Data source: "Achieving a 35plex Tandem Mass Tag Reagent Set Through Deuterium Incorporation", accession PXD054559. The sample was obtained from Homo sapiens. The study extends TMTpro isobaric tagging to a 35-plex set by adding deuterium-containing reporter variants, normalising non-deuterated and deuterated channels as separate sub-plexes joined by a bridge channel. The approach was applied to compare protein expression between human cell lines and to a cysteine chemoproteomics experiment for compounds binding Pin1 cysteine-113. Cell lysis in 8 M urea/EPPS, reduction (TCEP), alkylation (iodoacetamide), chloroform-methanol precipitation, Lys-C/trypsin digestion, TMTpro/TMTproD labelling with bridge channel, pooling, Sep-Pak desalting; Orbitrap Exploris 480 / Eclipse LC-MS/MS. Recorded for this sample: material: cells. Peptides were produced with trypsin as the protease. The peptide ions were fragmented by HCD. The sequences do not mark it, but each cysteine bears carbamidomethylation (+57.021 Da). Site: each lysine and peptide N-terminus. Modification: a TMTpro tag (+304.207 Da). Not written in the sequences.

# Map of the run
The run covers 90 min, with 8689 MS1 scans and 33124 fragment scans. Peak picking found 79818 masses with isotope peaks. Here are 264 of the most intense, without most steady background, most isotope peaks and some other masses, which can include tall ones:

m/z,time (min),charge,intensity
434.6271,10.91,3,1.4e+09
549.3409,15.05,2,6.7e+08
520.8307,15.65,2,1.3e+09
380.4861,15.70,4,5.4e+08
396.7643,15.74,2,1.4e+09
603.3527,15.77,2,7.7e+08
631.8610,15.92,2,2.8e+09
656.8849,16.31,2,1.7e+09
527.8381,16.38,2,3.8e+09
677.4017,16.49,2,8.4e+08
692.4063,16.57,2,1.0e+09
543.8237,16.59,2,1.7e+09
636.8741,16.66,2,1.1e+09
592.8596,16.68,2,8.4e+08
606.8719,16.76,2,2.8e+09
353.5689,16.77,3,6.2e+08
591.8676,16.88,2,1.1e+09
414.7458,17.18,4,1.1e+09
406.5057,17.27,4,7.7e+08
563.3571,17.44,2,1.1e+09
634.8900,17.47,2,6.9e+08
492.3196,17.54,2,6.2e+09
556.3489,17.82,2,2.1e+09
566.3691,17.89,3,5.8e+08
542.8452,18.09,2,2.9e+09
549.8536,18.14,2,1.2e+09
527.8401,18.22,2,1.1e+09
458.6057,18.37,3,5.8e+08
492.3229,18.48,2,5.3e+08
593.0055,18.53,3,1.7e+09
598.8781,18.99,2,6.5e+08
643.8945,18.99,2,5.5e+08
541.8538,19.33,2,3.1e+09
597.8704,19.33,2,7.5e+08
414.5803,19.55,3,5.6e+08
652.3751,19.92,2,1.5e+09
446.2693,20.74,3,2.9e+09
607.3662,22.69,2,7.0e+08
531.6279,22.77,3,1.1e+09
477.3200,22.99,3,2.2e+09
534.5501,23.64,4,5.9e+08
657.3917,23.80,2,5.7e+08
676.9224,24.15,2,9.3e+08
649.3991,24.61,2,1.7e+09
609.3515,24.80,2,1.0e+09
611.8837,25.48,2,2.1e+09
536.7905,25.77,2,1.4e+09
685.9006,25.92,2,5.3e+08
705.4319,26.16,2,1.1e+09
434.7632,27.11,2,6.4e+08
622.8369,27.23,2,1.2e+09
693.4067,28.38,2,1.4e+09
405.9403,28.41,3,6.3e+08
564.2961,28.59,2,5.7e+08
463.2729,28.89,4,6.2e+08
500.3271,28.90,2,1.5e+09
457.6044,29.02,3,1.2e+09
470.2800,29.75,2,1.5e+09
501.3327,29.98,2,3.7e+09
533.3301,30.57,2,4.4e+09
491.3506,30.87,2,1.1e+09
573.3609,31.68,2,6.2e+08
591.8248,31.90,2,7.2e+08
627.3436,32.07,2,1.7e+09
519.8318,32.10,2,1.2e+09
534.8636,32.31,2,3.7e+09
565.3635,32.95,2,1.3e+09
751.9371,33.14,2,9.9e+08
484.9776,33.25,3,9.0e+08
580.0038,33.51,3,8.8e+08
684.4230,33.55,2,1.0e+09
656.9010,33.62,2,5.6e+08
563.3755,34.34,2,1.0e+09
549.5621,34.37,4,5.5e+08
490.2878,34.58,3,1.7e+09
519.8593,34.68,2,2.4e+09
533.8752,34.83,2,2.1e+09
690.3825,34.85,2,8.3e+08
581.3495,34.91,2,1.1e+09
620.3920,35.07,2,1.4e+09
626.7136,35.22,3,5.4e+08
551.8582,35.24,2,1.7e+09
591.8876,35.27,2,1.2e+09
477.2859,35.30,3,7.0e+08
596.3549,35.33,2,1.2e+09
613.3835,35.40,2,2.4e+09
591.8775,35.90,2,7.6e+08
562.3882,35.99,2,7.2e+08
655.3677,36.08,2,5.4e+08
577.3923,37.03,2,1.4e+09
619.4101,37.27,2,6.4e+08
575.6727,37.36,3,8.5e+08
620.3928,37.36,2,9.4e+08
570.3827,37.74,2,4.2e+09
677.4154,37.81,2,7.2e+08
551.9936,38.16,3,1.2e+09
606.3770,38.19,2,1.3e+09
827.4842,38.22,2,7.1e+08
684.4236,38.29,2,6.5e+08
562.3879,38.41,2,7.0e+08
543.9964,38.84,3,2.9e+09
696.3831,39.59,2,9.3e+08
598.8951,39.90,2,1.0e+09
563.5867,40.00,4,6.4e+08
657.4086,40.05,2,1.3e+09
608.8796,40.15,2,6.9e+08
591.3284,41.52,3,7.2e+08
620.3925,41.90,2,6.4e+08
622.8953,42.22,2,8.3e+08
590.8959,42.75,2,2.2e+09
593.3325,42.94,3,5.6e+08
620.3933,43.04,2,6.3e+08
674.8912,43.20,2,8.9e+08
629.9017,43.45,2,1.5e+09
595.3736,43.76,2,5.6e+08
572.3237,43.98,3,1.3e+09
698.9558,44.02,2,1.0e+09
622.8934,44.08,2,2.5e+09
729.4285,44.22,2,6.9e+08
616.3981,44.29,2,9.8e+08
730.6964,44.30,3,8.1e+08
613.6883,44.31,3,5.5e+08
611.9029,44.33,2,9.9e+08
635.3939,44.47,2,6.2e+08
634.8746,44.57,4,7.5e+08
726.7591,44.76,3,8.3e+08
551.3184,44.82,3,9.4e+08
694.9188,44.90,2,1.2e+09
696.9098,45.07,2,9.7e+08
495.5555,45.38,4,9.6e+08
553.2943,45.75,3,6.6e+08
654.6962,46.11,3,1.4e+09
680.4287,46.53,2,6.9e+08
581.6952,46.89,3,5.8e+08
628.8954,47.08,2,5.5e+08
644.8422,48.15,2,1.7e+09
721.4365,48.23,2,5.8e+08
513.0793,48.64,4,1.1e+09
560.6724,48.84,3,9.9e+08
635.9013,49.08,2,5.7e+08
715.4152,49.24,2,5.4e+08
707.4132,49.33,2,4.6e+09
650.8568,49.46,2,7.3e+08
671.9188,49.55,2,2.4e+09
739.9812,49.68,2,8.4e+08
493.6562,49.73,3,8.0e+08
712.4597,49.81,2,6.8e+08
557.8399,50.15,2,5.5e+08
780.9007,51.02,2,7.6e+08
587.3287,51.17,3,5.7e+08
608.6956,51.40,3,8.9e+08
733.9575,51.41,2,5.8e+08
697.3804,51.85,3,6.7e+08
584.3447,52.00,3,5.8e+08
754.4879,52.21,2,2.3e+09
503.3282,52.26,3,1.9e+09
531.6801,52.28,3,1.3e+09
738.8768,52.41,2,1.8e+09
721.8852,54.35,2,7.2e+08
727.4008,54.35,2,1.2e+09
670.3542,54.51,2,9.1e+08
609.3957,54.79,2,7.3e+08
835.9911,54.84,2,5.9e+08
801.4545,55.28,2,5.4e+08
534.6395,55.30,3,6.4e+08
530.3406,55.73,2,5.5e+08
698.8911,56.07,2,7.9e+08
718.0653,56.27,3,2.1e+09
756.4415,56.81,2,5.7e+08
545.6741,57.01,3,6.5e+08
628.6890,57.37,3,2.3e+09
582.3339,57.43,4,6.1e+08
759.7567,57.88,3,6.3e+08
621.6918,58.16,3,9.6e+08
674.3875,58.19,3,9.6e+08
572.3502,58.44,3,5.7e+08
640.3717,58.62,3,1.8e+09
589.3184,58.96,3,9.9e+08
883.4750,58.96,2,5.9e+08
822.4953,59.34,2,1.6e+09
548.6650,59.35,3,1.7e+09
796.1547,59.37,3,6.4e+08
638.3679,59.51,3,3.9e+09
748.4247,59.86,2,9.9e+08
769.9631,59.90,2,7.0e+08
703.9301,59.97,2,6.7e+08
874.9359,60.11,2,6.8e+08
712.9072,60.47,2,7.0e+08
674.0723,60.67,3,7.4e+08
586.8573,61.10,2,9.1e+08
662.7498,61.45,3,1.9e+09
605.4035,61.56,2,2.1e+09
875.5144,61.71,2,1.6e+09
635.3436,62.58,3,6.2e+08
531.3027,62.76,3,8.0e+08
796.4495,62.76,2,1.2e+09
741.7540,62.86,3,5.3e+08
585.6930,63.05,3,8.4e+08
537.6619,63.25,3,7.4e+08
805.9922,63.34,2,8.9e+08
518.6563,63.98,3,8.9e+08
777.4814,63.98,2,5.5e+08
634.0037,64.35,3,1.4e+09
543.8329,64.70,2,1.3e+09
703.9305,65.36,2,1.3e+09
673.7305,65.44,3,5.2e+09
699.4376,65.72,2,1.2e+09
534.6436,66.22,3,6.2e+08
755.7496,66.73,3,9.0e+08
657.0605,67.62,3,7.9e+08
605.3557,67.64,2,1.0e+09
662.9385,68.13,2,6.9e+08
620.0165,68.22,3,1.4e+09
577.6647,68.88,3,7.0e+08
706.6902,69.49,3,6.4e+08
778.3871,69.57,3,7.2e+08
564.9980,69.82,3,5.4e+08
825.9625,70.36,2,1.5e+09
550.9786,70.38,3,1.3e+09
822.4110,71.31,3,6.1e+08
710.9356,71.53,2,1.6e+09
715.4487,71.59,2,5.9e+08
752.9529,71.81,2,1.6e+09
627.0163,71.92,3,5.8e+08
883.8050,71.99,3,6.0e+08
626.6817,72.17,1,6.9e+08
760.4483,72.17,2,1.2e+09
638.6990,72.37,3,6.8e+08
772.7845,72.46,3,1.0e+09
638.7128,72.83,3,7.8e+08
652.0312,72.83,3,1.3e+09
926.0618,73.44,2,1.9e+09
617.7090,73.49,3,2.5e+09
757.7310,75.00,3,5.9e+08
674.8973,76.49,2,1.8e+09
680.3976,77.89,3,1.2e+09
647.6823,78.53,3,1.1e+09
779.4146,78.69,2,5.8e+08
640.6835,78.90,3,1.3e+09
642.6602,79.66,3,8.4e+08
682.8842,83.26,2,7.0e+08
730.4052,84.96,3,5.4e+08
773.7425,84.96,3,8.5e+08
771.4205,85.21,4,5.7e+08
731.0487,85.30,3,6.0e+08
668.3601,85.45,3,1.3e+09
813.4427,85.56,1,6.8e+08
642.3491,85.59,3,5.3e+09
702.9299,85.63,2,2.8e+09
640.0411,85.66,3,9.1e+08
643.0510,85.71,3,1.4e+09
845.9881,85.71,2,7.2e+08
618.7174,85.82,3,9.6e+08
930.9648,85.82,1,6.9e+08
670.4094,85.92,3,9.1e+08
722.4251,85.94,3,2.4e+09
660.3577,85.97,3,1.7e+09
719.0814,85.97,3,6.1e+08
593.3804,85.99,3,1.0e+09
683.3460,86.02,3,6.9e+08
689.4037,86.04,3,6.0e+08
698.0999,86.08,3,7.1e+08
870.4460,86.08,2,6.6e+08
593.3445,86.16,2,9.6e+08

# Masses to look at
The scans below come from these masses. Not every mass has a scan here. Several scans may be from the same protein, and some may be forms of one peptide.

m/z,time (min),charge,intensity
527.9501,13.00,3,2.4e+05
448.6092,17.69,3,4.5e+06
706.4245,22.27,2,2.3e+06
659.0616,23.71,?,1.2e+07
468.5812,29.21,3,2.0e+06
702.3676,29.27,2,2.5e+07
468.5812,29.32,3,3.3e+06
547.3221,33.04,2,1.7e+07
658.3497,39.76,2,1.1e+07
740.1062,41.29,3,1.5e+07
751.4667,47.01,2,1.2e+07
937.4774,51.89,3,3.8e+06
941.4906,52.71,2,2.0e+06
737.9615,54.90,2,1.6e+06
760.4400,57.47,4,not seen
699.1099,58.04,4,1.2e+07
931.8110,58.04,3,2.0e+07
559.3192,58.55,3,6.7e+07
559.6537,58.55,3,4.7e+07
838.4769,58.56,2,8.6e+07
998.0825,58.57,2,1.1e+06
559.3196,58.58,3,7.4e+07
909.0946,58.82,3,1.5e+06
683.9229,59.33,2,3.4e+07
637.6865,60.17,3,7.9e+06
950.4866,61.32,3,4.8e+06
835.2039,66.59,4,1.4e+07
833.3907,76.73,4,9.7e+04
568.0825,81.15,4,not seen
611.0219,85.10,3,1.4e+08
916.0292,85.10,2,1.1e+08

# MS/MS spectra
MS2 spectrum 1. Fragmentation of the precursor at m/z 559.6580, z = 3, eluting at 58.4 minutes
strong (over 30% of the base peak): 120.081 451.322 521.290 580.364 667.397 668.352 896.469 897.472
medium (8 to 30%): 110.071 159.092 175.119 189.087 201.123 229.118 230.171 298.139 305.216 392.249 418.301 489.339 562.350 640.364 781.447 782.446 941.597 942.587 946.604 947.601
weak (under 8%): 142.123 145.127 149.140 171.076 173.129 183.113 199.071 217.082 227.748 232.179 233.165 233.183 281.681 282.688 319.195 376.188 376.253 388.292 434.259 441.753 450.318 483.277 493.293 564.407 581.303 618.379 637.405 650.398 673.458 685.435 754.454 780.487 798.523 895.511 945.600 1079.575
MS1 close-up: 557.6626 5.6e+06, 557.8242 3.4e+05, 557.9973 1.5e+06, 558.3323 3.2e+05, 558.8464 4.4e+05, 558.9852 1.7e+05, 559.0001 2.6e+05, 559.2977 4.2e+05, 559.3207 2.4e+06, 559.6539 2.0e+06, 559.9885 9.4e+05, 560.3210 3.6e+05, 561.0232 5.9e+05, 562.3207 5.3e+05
Top candidate: SEFIDLSEK isolated at M+1 - good
Explained peaks: 451.322 [y_1 +K], 580.364 [y_2 +E], 667.397 [y_3 +S], 780.487 [y_4 +L], 895.511 [y_5 +D], 392.249 [b_1 +S], 521.290 [b_2 +E], 668.352 [b_3 +F], 781.447 [b_4 +I], 896.469 [b_5 +D], 562.350 [y_2-18], 281.681 [y_2-18^2], 493.293 [a_2], 640.364 [a_3], 173.129 [int(LS-28)], 183.113 [int(LS-18)], 189.087 [int(SE-28)], 199.071 [int(SE-18)], 201.123 [int(LS)], 217.082 [int(SE)], 229.118 [int(ID)], 376.188 [int(FID)], 120.081 [immonium F], 305.216 [cleaved tag], 782.446 [b_4 iso1], 897.472 [b_5 iso1]

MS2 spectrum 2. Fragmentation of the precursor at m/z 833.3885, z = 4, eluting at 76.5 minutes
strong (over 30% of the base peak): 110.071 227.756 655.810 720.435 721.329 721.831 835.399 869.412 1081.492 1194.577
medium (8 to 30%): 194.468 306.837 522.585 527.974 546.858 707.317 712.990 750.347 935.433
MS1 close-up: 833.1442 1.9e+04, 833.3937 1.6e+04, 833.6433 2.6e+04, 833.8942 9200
Top candidate: REMEQSMNMLNSNHELPDVSEFMTR isolated at M+1 - fair; or REMEQSMNMLNSN[Deamidated]HELPDVSEFMTR - speculative; or REMEQSMNMLN[Deamidated]SNHELPDVSEFMTR - speculative
Explained peaks for the leading candidate: 869.412 [y_7], 1081.492 [y_9 +PD], 1194.577 [y_10 +L], 655.810 [b_8^2], 721.329 [b_9^2 +M], 935.433 [b_13^2], 750.347 [b_16^3 +HEL], 721.831 [y_12-18^2], 110.071 [immonium H]

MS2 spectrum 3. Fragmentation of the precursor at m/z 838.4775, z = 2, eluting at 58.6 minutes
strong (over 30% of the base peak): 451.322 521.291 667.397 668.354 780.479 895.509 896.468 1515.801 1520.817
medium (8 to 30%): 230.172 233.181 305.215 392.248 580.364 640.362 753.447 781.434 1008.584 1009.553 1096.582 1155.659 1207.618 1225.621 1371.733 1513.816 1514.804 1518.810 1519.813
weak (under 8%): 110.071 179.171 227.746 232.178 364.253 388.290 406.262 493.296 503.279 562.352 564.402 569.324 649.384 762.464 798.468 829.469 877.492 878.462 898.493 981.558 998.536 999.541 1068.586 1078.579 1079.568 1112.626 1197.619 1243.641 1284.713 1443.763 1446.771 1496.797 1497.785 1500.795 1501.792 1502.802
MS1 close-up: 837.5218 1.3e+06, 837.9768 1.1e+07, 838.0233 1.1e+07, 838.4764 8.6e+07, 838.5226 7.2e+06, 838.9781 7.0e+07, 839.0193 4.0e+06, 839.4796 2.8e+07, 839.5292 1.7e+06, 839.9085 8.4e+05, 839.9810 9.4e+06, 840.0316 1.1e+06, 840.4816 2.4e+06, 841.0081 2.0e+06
Top candidate: SEFIDLSEK - firm
Explained peaks: 451.322 [y_1 +K], 580.364 [y_2 +E], 667.397 [y_3 +S], 780.479 [y_4 +L], 895.509 [y_5 +D], 1008.584 [y_6 +I], 1155.659 [y_7 +F], 1284.713 [y_8 +E], 392.248 [b_1 +S], 521.291 [b_2 +E], 668.354 [b_3 +F], 781.434 [b_4 +I], 896.468 [b_5 +D], 1009.553 [b_6 +L], 1096.582 [b_7 +S], 1225.621 [b_8 +E], 562.352 [y_2-18], 649.384 [y_3-18], 762.464 [y_4-18], 877.492 [y_5-18], 569.324 [y_7-18^2], 503.279 [b_2-18], 878.462 [b_5-18], 1078.579 [b_7-18], 1207.618 [b_8-18], 364.253 [a_1], 493.296 [a_2], 640.362 [a_3], 753.447 [a_4], 981.558 [a_6], 1068.586 [a_7], 829.469 [prec-18^2], 305.215 [cleaved tag]

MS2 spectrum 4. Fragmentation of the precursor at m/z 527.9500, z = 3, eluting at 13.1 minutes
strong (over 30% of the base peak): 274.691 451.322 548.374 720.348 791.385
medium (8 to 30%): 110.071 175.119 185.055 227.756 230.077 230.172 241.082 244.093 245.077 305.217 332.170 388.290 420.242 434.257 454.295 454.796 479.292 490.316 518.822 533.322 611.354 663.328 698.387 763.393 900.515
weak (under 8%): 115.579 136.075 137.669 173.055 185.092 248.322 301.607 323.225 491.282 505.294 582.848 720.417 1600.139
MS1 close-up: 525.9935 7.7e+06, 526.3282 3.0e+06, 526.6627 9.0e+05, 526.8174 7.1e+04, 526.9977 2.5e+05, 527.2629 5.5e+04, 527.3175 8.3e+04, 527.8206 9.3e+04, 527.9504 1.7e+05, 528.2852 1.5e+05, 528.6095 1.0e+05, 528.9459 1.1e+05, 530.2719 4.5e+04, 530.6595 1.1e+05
Top candidate: EGGDGAAGDPK - firm
Explained peaks: 451.322 [y_1 +K], 548.374 [y_2 +P], 274.691 [y_2^2], 720.417 [y_4 +GD], 434.257 [b_1 +E], 491.282 [b_2 +G], 663.328 [b_4 +GD], 720.348 [b_5 +G], 791.385 [b_6 +A], 763.393 [a_6], 173.055 [int(GD)], 230.077 [int(GGD)], 244.093 [int(DGA)], 305.217 [cleaved tag]

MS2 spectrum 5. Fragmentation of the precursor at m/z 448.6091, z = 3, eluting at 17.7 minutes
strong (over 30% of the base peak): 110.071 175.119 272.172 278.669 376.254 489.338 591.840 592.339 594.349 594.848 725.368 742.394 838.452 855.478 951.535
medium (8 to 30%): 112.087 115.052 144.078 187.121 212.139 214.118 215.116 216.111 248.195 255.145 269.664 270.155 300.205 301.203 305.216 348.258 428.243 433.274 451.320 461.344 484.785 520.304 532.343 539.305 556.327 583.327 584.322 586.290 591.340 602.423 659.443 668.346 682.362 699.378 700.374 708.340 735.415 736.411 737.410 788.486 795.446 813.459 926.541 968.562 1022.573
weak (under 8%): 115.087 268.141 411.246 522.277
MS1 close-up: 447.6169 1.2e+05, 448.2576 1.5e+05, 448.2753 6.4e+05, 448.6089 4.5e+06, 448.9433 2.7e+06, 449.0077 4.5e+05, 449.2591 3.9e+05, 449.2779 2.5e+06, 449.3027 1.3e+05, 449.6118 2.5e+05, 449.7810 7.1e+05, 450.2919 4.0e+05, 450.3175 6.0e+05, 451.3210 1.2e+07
Top candidate: AILGEQRPR - firm
Explained peaks: 175.119 [y_1 +R], 272.172 [y_2 +P], 556.327 [y_4 +QR], 278.669 [y_4^2], 742.394 [y_6 +GE], 855.478 [y_7 +L], 428.243 [y_7^2], 968.562 [y_8 +I], 484.785 [y_8^2], 376.254 [b_1 +A], 489.338 [b_2 +I], 602.423 [b_3 +L], 659.443 [b_4 +G], 788.486 [b_5 +E], 255.145 [y_2-17], 411.246 [y_3-17], 539.305 [y_4-17], 270.155 [y_4-17^2], 668.346 [y_5-17], 725.368 [y_6-17], 838.452 [y_7-17], 951.535 [y_8-17], 348.258 [a_1], 461.344 [a_2], 112.087 [immonium R-17], 305.216 [cleaved tag]

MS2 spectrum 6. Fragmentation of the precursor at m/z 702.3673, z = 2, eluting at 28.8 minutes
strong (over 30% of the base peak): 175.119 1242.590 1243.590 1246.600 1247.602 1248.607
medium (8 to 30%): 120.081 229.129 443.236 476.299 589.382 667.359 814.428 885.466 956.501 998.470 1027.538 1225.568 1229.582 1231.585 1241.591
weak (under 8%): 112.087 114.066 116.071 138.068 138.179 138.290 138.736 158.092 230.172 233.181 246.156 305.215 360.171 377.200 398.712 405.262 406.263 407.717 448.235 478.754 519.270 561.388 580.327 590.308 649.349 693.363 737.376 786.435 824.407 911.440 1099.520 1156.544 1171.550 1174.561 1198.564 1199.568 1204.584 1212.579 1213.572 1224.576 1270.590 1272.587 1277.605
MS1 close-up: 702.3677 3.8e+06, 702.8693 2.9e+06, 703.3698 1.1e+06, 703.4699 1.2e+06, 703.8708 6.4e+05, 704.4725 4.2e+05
Top candidate: TSSSFAAAMAR - firm
Explained peaks: 175.119 [y_1 +R], 246.156 [y_2 +A], 377.200 [y_3 +M], 448.235 [y_4 +A], 519.270 [y_5 +A], 590.308 [y_6 +A], 737.376 [y_7 +F], 824.407 [y_8 +S], 911.440 [y_9 +S], 998.470 [y_10 +S], 406.263 [b_1 +T], 580.327 [b_3 +SS], 667.359 [b_4 +S], 814.428 [b_5 +F], 885.466 [b_6 +A], 956.501 [b_7 +A], 1027.538 [b_8 +A], 158.092 [y_1-17], 229.129 [y_2-17], 360.171 [y_3-17], 649.349 [b_4-18], 786.435 [a_5], 693.363 [prec-18^2], 112.087 [immonium R-17], 120.081 [immonium F], 305.215 [cleaved tag]

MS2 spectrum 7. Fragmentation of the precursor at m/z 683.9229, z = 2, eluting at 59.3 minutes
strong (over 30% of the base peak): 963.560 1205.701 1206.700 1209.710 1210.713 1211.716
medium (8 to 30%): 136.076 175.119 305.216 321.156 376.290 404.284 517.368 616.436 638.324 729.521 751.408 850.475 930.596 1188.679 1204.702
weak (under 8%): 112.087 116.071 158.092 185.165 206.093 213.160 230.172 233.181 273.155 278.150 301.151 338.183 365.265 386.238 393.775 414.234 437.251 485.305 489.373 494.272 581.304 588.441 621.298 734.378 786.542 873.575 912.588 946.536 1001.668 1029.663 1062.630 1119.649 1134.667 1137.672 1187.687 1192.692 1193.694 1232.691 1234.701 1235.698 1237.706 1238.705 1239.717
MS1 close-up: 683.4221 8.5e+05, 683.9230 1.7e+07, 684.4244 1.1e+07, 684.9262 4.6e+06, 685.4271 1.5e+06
Top candidate: VLVLGSGVYR - firm
Explained peaks: 175.119 [y_1 +R], 338.183 [y_2 +Y], 437.251 [y_3 +V], 494.272 [y_4 +G], 581.304 [y_5 +S], 638.324 [y_6 +G], 751.408 [y_7 +L], 850.475 [y_8 +V], 963.560 [y_9 +L], 404.284 [b_1 +V], 517.368 [b_2 +L], 616.436 [b_3 +V], 729.521 [b_4 +L], 786.542 [b_5 +G], 873.575 [b_6 +S], 930.596 [b_7 +G], 1029.663 [b_8 +V], 158.092 [y_1-17], 321.156 [y_2-17], 621.298 [y_6-17], 734.378 [y_7-17], 946.536 [y_9-17], 912.588 [b_7-18], 376.290 [a_1], 489.373 [a_2], 588.441 [a_3], 1001.668 [a_8], 301.151 [int(GSGV)], 112.087 [immonium R-17], 136.076 [immonium Y], 305.216 [cleaved tag]

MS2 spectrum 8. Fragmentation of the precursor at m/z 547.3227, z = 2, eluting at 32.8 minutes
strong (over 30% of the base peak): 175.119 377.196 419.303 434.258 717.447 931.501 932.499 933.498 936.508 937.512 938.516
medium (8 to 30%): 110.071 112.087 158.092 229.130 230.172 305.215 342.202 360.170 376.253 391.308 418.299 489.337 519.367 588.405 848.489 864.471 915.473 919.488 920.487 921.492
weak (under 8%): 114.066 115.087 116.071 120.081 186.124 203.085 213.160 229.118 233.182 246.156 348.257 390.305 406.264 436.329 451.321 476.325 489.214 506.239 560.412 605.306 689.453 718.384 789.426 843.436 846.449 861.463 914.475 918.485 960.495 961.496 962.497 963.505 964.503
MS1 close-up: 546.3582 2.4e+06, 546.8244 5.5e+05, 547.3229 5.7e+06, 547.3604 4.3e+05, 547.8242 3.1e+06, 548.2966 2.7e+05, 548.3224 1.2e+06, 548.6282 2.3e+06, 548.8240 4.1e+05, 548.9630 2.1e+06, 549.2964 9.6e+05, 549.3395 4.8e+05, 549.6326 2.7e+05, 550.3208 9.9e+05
Top candidate: ALVEMAR - firm
Explained peaks: 175.119 [y_1 +R], 246.156 [y_2 +A], 377.196 [y_3 +M], 506.239 [y_4 +E], 605.306 [y_5 +V], 376.253 [b_1 +A], 489.337 [b_2 +L], 588.405 [b_3 +V], 717.447 [b_4 +E], 848.489 [b_5 +M], 158.092 [y_1-17], 229.130 [y_2-17], 360.170 [y_3-17], 489.214 [y_4-17], 348.257 [a_1], 560.412 [a_3], 689.453 [a_4], 342.202 [int(LVE)], 112.087 [immonium R-17], 305.215 [cleaved tag]

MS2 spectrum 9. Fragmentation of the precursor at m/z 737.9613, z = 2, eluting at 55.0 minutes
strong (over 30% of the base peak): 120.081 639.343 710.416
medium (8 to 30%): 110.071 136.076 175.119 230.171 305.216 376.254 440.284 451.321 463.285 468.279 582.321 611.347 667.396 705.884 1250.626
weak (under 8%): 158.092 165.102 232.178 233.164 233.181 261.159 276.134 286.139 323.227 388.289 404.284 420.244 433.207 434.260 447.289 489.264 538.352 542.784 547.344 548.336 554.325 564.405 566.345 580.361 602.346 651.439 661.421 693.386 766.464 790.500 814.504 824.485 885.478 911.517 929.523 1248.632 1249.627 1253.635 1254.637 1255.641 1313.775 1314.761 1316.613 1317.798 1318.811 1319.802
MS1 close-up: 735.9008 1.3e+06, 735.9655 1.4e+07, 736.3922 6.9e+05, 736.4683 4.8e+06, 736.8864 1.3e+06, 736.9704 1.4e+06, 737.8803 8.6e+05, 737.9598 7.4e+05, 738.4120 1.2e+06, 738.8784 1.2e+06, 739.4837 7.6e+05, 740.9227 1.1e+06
Top candidate: AATLYSLK - good
Explained peaks: 451.321 [y_1 +K], 564.405 [y_2 +L], 651.439 [y_3 +S], 814.504 [y_4 +Y], 376.254 [b_1 +A], 447.289 [b_2 +A], 548.336 [b_3 +T], 661.421 [b_4 +L], 824.485 [b_5 +Y], 911.517 [b_6 +S], 136.076 [immonium Y], 305.216 [cleaved tag]

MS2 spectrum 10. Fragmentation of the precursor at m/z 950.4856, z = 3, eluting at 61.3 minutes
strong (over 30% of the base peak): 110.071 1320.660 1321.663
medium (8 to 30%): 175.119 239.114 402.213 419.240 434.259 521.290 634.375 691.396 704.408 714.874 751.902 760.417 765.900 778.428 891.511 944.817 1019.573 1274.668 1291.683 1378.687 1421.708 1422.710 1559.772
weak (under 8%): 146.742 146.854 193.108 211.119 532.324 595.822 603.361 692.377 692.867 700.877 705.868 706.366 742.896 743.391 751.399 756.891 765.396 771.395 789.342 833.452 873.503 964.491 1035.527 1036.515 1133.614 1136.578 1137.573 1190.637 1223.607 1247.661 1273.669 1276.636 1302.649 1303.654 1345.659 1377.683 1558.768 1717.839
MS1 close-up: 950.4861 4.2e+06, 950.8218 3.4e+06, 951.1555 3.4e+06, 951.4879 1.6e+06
Top candidate: ESIGSLQNGTHTPSTAMETAIPFR - firm
Explained peaks: 175.119 [y_1 +R], 419.240 [y_3 +PF], 532.324 [y_4 +I], 603.361 [y_5 +A], 704.408 [y_6 +T], 833.452 [y_7 +E], 964.491 [y_8 +M], 1035.527 [y_9 +A], 1136.578 [y_10 +T], 1223.607 [y_11 +S], 1320.660 [y_12 +P], 1421.708 [y_13 +T], 1558.768 [y_14 +H], 1036.515 [y_19^2], 434.259 [b_1 +E], 521.290 [b_2 +S], 634.375 [b_3 +I], 691.396 [b_4 +G], 778.428 [b_5 +S], 891.511 [b_6 +L], 1019.573 [b_7 +Q], 1133.614 [b_8 +N], 1190.637 [b_9 +G], 1291.683 [b_10 +T], 714.874 [b_11^2 +H], 765.396 [b_12^2 +T], 402.213 [y_3-17], 1302.649 [y_12-18], 760.417 [b_5-18], 873.503 [b_6-18], 1273.669 [b_10-18], 705.868 [b_11-18^2], 706.366 [b_11-17^2], 756.891 [b_12-17^2], 944.817 [prec-17^3], 211.119 [int(TH-28)], 239.114 [int(TH)], 110.071 [immonium H], 765.900 [b_12^2 iso1], 1137.573 [y_10 iso1], 1274.668 [b_10-18 iso1], 1303.654 [y_12-18 iso1], 1321.663 [y_12 iso1], 1422.710 [y_13 iso1], 1559.772 [y_14 iso1]

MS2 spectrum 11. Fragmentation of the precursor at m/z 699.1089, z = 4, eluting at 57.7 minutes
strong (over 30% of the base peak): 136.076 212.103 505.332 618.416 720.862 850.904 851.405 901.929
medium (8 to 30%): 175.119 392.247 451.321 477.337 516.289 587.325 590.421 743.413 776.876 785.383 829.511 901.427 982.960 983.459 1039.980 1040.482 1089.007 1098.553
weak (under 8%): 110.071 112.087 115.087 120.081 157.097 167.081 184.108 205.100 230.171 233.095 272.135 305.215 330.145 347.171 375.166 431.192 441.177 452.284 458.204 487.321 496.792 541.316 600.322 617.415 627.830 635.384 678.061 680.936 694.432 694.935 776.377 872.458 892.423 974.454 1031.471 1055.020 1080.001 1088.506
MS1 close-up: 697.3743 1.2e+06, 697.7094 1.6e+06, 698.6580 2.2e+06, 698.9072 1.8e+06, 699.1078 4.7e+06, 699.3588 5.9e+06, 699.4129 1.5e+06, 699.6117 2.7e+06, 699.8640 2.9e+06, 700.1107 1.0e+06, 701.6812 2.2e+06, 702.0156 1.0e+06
Top candidate: SLLPNYTMEGERPEEGVAGGLNR - firm
Explained peaks: 175.119 [y_1 +R], 516.289 [y_5], 587.325 [y_6 +A], 743.413 [y_8 +GV], 872.458 [y_9 +E], 1098.553 [y_11 +PE], 627.830 [y_12^2 +R], 720.862 [y_14^2 +GE], 785.383 [y_15^2 +E], 850.904 [y_16^2 +M], 901.427 [y_17^2 +T], 982.960 [y_18^2 +Y], 1039.980 [y_19^2 +N], 1088.506 [y_20^2 +P], 392.247 [b_1 +S], 505.332 [b_2 +L], 618.416 [b_3 +L], 829.511 [b_5 +PN], 272.135 [y_2-17], 776.377 [y_15-18^2], 776.876 [y_15-17^2], 892.423 [y_17-18^2], 974.454 [y_18-17^2], 1031.471 [y_19-17^2], 1080.001 [y_20-17^2], 487.321 [b_2-18], 477.337 [a_2], 590.421 [a_3], 157.097 [int(GV)], 184.108 [int(PN-28)], 205.100 [int(TM-28)], 212.103 [int(PN)], 233.095 [int(TM)], 375.166 [int(PNY)], 112.087 [immonium R-17], 136.076 [immonium Y], 305.215 [cleaved tag], 851.405 [y_16^2 iso1], 901.929 [y_17^2 iso1], 983.459 [y_18^2 iso1], 1040.482 [y_19^2 iso1], 1089.007 [y_20^2 iso1]

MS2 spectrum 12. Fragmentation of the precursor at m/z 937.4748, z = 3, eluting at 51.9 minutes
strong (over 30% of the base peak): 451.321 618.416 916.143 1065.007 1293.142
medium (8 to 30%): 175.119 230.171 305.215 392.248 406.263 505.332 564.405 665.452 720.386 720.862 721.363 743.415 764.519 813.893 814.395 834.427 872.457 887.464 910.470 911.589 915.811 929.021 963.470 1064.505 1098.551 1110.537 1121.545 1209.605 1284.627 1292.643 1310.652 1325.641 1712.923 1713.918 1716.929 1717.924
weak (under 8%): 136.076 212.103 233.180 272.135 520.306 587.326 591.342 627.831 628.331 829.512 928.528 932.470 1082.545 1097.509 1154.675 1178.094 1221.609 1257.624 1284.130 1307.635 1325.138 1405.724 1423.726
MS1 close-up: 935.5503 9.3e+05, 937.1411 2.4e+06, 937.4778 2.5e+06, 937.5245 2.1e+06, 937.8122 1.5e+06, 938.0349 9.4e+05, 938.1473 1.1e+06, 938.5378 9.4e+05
Top candidate: SLLPNYTM[Oxidation]EGERPEEGVAGGLNR isolated at M+1 - firm
Explained peaks: 175.119 [y_1 +R], 587.326 [y_6], 743.415 [y_8 +GV], 872.457 [y_9 +E], 1098.551 [y_11 +PE], 627.831 [y_12^2 +R], 720.862 [y_14^2 +GE], 1209.605 [y_22^2], 392.248 [b_1 +S], 505.332 [b_2 +L], 618.416 [b_3 +L], 829.512 [b_5 +PN], 272.135 [y_2-17], 915.811 [prec-64^3], 136.076 [immonium Y], 305.215 [cleaved tag], 628.331 [y_12^2 iso1], 721.363 [y_14^2 iso1], 916.143 [prec-64^3 iso1]

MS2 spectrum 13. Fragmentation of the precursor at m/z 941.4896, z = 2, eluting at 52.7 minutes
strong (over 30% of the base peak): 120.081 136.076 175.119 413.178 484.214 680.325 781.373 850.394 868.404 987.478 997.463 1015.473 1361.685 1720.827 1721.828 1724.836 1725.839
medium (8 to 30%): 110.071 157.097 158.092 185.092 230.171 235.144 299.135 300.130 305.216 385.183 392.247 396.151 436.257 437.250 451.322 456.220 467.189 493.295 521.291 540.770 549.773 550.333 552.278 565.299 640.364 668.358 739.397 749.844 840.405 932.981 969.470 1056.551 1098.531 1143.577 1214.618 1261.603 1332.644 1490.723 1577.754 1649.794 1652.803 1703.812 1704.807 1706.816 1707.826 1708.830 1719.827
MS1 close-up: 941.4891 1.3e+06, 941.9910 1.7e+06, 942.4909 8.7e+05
Top candidate: SEFASGNTYALYVR - firm
Explained peaks: 175.119 [y_1 +R], 437.250 [y_3 +YV], 550.333 [y_4 +L], 1056.551 [y_9], 1143.577 [y_10 +S], 1214.618 [y_11 +A], 1361.685 [y_12 +F], 1490.723 [y_13 +E], 392.247 [b_1 +S], 521.291 [b_2 +E], 668.358 [b_3 +F], 739.397 [b_4 +A], 1098.531 [b_8], 1261.603 [b_9 +Y], 1332.644 [b_10 +A], 158.092 [y_1-17], 493.295 [a_2], 640.364 [a_3], 932.981 [prec-17^2], 120.081 [immonium F], 136.076 [immonium Y], 305.216 [cleaved tag]

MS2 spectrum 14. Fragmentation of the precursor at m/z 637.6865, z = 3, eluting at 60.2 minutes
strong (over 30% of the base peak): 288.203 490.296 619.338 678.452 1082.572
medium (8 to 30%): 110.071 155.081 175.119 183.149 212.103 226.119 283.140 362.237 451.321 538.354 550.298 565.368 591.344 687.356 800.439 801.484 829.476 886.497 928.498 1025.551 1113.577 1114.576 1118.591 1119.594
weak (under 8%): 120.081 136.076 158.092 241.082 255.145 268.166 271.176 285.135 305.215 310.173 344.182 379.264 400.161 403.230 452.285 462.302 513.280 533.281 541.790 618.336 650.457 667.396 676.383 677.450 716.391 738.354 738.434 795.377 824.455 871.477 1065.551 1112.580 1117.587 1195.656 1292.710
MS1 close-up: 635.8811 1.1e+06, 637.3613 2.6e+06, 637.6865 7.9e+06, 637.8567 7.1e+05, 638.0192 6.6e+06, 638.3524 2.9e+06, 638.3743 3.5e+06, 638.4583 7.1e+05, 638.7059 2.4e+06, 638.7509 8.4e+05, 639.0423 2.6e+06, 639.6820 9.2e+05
Top candidate: GQEPLGPGALHFDLR - firm
Explained peaks: 175.119 [y_1 +R], 288.203 [y_2 +L], 403.230 [y_3 +D], 550.298 [y_4 +F], 687.356 [y_5 +H], 344.182 [y_5^2], 800.439 [y_6 +L], 871.477 [y_7 +A], 928.498 [y_8 +G], 1025.551 [y_9 +P], 513.280 [y_9^2], 1082.572 [y_10 +G], 541.790 [y_10^2], 1195.656 [y_11 +L], 1292.710 [y_12 +P], 362.237 [b_1 +G], 490.296 [b_2 +Q], 619.338 [b_3 +E], 716.391 [b_4 +P], 829.476 [b_5 +L], 886.497 [b_6 +G], 158.092 [y_1-17], 271.176 [y_2-17], 1065.551 [y_10-17], 462.302 [a_2], 591.344 [a_3], 155.081 [int(GP)], 212.103 [int(GPG)], 226.119 [int(PGA)], 268.166 [int(PLG)], 283.140 [int(GPGA)], 285.135 [int(HF)], 400.161 [int(HFD)], 110.071 [immonium H], 120.081 [immonium F], 305.215 [cleaved tag]

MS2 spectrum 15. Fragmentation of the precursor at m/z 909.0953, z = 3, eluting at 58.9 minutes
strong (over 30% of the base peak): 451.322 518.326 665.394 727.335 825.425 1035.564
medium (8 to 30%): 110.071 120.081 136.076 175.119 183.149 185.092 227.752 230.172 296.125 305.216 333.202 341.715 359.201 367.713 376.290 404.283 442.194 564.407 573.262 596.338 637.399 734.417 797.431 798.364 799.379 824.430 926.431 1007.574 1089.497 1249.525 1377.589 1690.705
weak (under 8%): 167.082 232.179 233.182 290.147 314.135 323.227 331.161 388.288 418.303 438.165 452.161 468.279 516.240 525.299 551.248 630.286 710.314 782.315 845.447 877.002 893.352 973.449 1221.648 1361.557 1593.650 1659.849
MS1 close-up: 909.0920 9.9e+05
Top candidate: VNFCPLPSEQCYQAPGGPEDR - firm
Explained peaks: 175.119 [y_1 +R], 290.147 [y_2 +D], 516.240 [y_4 +PE], 573.262 [y_5 +G], 630.286 [y_6 +G], 727.335 [y_7 +P], 926.431 [y_9 +QA], 1089.497 [y_10 +Y], 1249.525 [y_11 +C], 1377.589 [y_12 +Q], 1593.650 [y_14 +SE], 1690.705 [y_15 +P], 404.283 [b_1 +V], 518.326 [b_2 +N], 665.394 [b_3 +F], 825.425 [b_4 +C], 1035.564 [b_6 +PL], 710.314 [y_7-17], 376.290 [a_1], 637.399 [a_3], 797.431 [a_4], 167.082 [int(PS-18)], 185.092 [int(PS)], 296.125 [int(PSE-18)], 314.135 [int(PSE)], 442.194 [int(PSEQ)], 452.161 [int(QCY)], 120.081 [immonium F], 136.076 [immonium Y], 305.216 [cleaved tag]

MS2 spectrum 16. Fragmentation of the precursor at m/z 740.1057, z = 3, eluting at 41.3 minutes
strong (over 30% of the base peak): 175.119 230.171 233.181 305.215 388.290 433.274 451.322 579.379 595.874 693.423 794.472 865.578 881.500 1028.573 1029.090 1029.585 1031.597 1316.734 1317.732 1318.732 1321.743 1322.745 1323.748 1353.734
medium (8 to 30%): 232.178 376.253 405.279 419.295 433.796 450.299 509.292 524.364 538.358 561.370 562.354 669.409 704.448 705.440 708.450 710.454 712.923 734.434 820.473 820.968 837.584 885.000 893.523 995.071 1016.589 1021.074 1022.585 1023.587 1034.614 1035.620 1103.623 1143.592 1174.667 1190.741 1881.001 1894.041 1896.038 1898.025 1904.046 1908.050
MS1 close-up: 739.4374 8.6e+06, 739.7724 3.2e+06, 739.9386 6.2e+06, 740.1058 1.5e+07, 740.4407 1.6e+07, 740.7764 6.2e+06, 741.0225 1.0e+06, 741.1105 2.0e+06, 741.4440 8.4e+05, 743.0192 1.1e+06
Top candidate: QKPLDFSTNQK - firm
Explained peaks: 451.322 [y_1 +K], 579.379 [y_2 +Q], 693.423 [y_3 +N], 794.472 [y_4 +T], 881.500 [y_5 +S], 1028.573 [y_6 +F], 1143.592 [y_7 +D], 1353.734 [y_9 +PL], 893.523 [y_10^2 +K], 433.274 [b_1 +Q], 865.578 [b_2 +K], 538.358 [b_4^2 +PL], 1190.741 [b_5 +D], 595.874 [b_5^2], 669.409 [b_6^2 +F], 712.923 [b_7^2 +S], 820.473 [b_9^2 +TN], 561.370 [y_2-18], 562.354 [y_2-17], 405.279 [a_1], 837.584 [a_2], 734.434 [prec-17^3], 305.215 [cleaved tag], 820.968 [b_9^2 iso1], 1029.585 [y_6 iso1]

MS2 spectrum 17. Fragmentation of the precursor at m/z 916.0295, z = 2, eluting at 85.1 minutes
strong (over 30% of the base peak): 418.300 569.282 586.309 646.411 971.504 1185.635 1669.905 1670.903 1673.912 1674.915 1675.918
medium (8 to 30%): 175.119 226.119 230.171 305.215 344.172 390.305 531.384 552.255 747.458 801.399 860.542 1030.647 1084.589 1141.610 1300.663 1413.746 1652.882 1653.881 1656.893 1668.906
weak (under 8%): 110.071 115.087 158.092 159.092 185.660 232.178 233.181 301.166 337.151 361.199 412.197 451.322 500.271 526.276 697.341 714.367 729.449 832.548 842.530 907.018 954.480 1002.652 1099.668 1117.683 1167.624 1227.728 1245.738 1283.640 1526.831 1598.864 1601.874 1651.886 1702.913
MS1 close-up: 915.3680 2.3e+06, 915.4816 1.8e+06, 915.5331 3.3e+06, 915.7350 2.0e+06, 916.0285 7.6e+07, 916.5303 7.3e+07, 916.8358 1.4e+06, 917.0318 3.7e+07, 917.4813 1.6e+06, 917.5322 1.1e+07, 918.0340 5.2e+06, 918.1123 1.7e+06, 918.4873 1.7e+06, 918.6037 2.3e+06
Top candidate: LLDTIGISQPQWR - firm
Explained peaks: 175.119 [y_1 +R], 361.199 [y_2 +W], 586.309 [y_4 +PQ], 714.367 [y_5 +Q], 801.399 [y_6 +S], 971.504 [y_8 +GI], 1084.589 [y_9 +I], 1185.635 [y_10 +T], 1300.663 [y_11 +D], 1413.746 [y_12 +L], 418.300 [b_1 +L], 531.384 [b_2 +L], 646.411 [b_3 +D], 747.458 [b_4 +T], 860.542 [b_5 +I], 1030.647 [b_7 +GI], 1117.683 [b_8 +S], 1245.738 [b_9 +Q], 158.092 [y_1-17], 344.172 [y_2-17], 569.282 [y_4-17], 697.341 [y_5-17], 954.480 [y_8-17], 1167.624 [y_10-18], 1283.640 [y_11-17], 729.449 [b_4-18], 842.530 [b_5-18], 1099.668 [b_8-18], 1227.728 [b_9-18], 390.305 [a_1], 832.548 [a_5], 1002.652 [a_7], 907.018 [prec-18^2], 226.119 [int(QP)], 412.197 [int(PQW)], 159.092 [immonium W], 305.215 [cleaved tag]

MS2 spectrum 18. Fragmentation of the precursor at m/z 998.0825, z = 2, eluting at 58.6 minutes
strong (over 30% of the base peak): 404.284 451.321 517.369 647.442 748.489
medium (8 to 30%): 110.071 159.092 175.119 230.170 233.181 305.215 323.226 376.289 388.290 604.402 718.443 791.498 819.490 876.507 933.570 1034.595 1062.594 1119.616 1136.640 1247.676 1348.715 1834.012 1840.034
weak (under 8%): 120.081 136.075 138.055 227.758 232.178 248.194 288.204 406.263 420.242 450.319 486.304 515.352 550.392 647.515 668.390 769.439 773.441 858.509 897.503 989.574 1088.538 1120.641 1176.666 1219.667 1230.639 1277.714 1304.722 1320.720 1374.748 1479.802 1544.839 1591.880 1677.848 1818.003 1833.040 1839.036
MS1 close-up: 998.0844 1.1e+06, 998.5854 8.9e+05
Top candidate: VLSNTGWGQTPVK - firm
Explained peaks: 451.321 [y_1 +K], 550.392 [y_2 +V], 647.442 [y_3 +P], 748.489 [y_4 +T], 933.570 [y_6 +GQ], 1176.666 [y_8 +GW], 1277.714 [y_9 +T], 1591.880 [y_12 +LSN], 404.284 [b_1 +V], 517.369 [b_2 +L], 604.402 [b_3 +S], 718.443 [b_4 +N], 819.490 [b_5 +T], 876.507 [b_6 +G], 1062.594 [b_7 +W], 1119.616 [b_8 +G], 1247.676 [b_9 +Q], 1348.715 [b_10 +T], 1544.839 [b_12 +PV], 1374.748 [y_10-17], 858.509 [b_6-18], 1230.639 [b_9-17], 376.289 [a_1], 791.498 [a_5], 1034.595 [a_7], 1320.720 [a_10], 989.574 [prec-17^2], 159.092 [immonium W], 305.215 [cleaved tag]

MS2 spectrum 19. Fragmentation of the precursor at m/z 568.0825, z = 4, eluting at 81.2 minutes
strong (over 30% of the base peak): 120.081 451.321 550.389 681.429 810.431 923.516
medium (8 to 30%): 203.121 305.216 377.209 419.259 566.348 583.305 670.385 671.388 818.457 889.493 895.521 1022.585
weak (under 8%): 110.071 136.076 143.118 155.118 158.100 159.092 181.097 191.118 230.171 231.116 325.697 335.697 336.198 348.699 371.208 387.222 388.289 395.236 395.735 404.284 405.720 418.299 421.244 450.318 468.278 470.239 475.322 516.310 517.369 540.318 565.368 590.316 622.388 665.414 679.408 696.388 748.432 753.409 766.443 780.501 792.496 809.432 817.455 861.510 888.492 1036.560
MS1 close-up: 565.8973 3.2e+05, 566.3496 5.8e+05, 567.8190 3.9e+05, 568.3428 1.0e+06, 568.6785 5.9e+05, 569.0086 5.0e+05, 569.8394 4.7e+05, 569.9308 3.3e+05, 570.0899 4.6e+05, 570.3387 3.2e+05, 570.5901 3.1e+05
Top candidate: VAFGSLAANGPTTLVDK - firm
Explained peaks: 451.321 [y_1 +K], 566.348 [y_2 +D], 665.414 [y_3 +V], 404.284 [b_1 +V], 475.322 [b_2 +A], 622.388 [b_3 +F], 679.408 [b_4 +G], 766.443 [b_5 +S], 889.493 [y_15-17^2], 748.432 [b_5-18], 861.510 [b_6-18], 120.081 [immonium F], 305.216 [cleaved tag]

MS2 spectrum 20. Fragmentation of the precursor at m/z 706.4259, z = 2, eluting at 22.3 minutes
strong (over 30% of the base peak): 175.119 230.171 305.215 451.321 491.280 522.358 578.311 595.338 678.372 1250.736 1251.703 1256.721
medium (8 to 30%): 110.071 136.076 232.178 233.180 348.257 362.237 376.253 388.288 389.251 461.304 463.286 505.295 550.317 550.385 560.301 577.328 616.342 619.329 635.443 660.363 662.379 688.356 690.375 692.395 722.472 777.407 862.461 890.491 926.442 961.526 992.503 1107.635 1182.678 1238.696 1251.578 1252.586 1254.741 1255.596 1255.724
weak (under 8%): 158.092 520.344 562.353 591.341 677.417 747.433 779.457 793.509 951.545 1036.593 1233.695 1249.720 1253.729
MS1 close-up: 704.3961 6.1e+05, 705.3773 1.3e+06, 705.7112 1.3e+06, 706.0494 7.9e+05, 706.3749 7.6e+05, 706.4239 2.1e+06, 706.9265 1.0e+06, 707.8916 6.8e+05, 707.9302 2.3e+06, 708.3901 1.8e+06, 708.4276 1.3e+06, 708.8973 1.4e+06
Top candidate: AENASLAK - firm
Explained peaks: 451.321 [y_1 +K], 522.358 [y_2 +A], 635.443 [y_3 +L], 722.472 [y_4 +S], 793.509 [y_5 +A], 1036.593 [y_7 +EN], 376.253 [b_1 +A], 505.295 [b_2 +E], 690.375 [b_4 +NA], 777.407 [b_5 +S], 890.491 [b_6 +L], 961.526 [b_7 +A], 348.257 [a_1], 591.341 [a_3], 662.379 [a_4], 305.215 [cleaved tag]

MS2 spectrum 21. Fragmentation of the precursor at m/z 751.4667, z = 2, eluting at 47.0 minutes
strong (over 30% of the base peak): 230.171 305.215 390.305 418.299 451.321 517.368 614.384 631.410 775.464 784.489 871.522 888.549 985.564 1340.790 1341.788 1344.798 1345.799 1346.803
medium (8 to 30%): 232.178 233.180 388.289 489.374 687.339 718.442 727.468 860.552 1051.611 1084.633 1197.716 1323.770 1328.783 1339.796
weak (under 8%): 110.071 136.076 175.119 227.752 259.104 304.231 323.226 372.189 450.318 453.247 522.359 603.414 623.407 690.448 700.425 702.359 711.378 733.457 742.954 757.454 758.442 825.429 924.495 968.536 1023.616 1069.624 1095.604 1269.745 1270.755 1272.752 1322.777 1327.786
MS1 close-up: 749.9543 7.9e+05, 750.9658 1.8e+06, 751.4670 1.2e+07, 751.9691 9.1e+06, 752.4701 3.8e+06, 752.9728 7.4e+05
Top candidate: LVNSGIYK - firm
Explained peaks: 451.321 [y_1 +K], 614.384 [y_2 +Y], 727.468 [y_3 +I], 784.489 [y_4 +G], 871.522 [y_5 +S], 985.564 [y_6 +N], 1084.633 [y_7 +V], 418.299 [b_1 +L], 517.368 [b_2 +V], 631.410 [b_3 +N], 718.442 [b_4 +S], 775.464 [b_5 +G], 888.549 [b_6 +I], 1051.611 [b_7 +Y], 968.536 [y_6-17], 757.454 [b_5-18], 758.442 [b_5-17], 390.305 [a_1], 489.374 [a_2], 603.414 [a_3], 690.448 [a_4], 860.552 [a_6], 1023.616 [a_7], 742.954 [prec-17^2], 259.104 [int(NSG)], 372.189 [int(NSGI)], 136.076 [immonium Y], 305.215 [cleaved tag]

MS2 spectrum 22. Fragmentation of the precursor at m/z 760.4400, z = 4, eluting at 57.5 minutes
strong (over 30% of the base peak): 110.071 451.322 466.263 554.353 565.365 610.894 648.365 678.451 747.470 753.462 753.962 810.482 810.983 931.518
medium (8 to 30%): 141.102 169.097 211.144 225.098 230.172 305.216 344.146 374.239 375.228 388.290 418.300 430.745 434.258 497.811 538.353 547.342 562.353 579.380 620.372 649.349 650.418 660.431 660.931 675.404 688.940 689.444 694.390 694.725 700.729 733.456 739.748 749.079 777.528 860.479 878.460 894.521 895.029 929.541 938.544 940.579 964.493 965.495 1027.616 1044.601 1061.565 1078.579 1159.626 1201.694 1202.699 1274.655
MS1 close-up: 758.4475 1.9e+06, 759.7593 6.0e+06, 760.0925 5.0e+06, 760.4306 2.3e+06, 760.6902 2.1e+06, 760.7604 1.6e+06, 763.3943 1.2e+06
Top candidate: RPHLSVILVGENPASHSYVLNK - firm
Explained peaks: 451.322 [y_1 +K], 565.365 [y_2 +N], 678.451 [y_3 +L], 940.579 [y_5 +YV], 1027.616 [y_6 +S], 497.811 [b_6^2], 554.353 [b_7^2 +I], 610.894 [b_8^2 +L], 660.431 [b_9^2 +V], 688.940 [b_10^2 +G], 753.462 [b_11^2 +E], 810.482 [b_12^2 +N], 894.521 [b_14^2 +PA], 929.541 [b_15-17^2], 110.071 [immonium H], 305.216 [cleaved tag], 660.931 [b_9^2 iso1], 689.444 [b_10^2 iso1], 753.962 [b_11^2 iso1], 810.983 [b_12^2 iso1], 895.029 [b_14^2 iso1]
Likely co-fragmented peptide: LEQGQAIDDLM[Oxidation]PAQK/3 at m/z 761.09, with 547.342 [b_2], 579.380 [y_2], 650.418 [y_3], 675.404 [b_3], 747.470 [y_4], 860.479 [b_5], 931.518 [b_6], 1044.601 [b_7], 1159.626 [b_8], 1274.655 [b_9]

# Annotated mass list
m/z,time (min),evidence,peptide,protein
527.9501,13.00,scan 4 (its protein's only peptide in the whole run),EGGDGAAGDPK,PDAP1 (rests on one peptide)
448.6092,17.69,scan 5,AILGEQRPR,TCF25
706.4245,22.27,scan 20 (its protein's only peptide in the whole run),AENASLAK,CPAP (rests on one peptide)
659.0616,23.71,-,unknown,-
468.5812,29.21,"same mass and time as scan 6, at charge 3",TSSSFAAAMAR,CAD
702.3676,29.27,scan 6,TSSSFAAAMAR,CAD
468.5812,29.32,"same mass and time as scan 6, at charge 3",TSSSFAAAMAR,CAD
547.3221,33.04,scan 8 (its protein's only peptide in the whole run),ALVEMAR,IRF3 (rests on one peptide)
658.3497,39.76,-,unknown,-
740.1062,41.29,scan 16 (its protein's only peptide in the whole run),QKPLDFSTNQK,WDHD1 (rests on one peptide)
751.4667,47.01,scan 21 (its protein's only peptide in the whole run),LVNSGIYK,ANO6 (rests on one peptide)
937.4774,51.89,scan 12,SLLPNYTM[Oxidation]EGERPEEGVAGGLNR isolated at M+1,TCF25
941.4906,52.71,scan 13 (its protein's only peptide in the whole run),SEFASGNTYALYVR,CUL7 (rests on one peptide)
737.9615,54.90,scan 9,AATLYSLK,HMGCS1
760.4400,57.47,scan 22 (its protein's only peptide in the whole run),RPHLSVILVGENPASHSYVLNK,MTHFD2 (rests on one peptide)
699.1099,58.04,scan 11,SLLPNYTMEGERPEEGVAGGLNR,TCF25
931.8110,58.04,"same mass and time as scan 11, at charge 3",SLLPNYTMEGERPEEGVAGGLNR,TCF25
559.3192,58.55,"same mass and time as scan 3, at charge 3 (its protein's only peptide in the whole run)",SEFIDLSEK,POLR1B (rests on one peptide)
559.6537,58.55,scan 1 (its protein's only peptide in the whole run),SEFIDLSEK isolated at M+1,POLR1B (rests on one peptide)
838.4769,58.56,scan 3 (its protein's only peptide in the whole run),SEFIDLSEK,POLR1B (rests on one peptide)
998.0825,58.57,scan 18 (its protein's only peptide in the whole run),VLSNTGWGQTPVK,TNRC6C (rests on one peptide)
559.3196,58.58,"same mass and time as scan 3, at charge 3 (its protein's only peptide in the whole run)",SEFIDLSEK,POLR1B (rests on one peptide)
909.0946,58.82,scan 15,VNFCPLPSEQCYQAPGGPEDR,TRIP6
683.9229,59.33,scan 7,VLVLGSGVYR,CAD
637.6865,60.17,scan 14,GQEPLGPGALHFDLR,TCF25
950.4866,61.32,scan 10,ESIGSLQNGTHTPSTAMETAIPFR,MTPAP
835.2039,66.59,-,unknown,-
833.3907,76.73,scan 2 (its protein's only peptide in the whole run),REMEQSMNMLNSNHELPDVSEFMTR isolated at M+1 (uncertain),EMC7 (rests on one peptide)
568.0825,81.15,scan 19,VAFGSLAANGPTTLVDK,NUP50
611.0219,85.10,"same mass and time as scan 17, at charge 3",LLDTIGISQPQWR,CAD
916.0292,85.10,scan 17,LLDTIGISQPQWR,CAD

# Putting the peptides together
- Scans 5, 11, 12 and 14: 3 peptides of Ribosome quality control complex subunit TCF25 (TCF25, Q9BQ70). These scans cover residues 15-29, 199-207 and 616-638 of its 676 residues.
- Scans 6, 7 and 17: 3 peptides of Multifunctional protein CAD (CAD, P27708). These scans cover residues 935-944, 1054-1066 and 1976-1986 of its 2225 residues.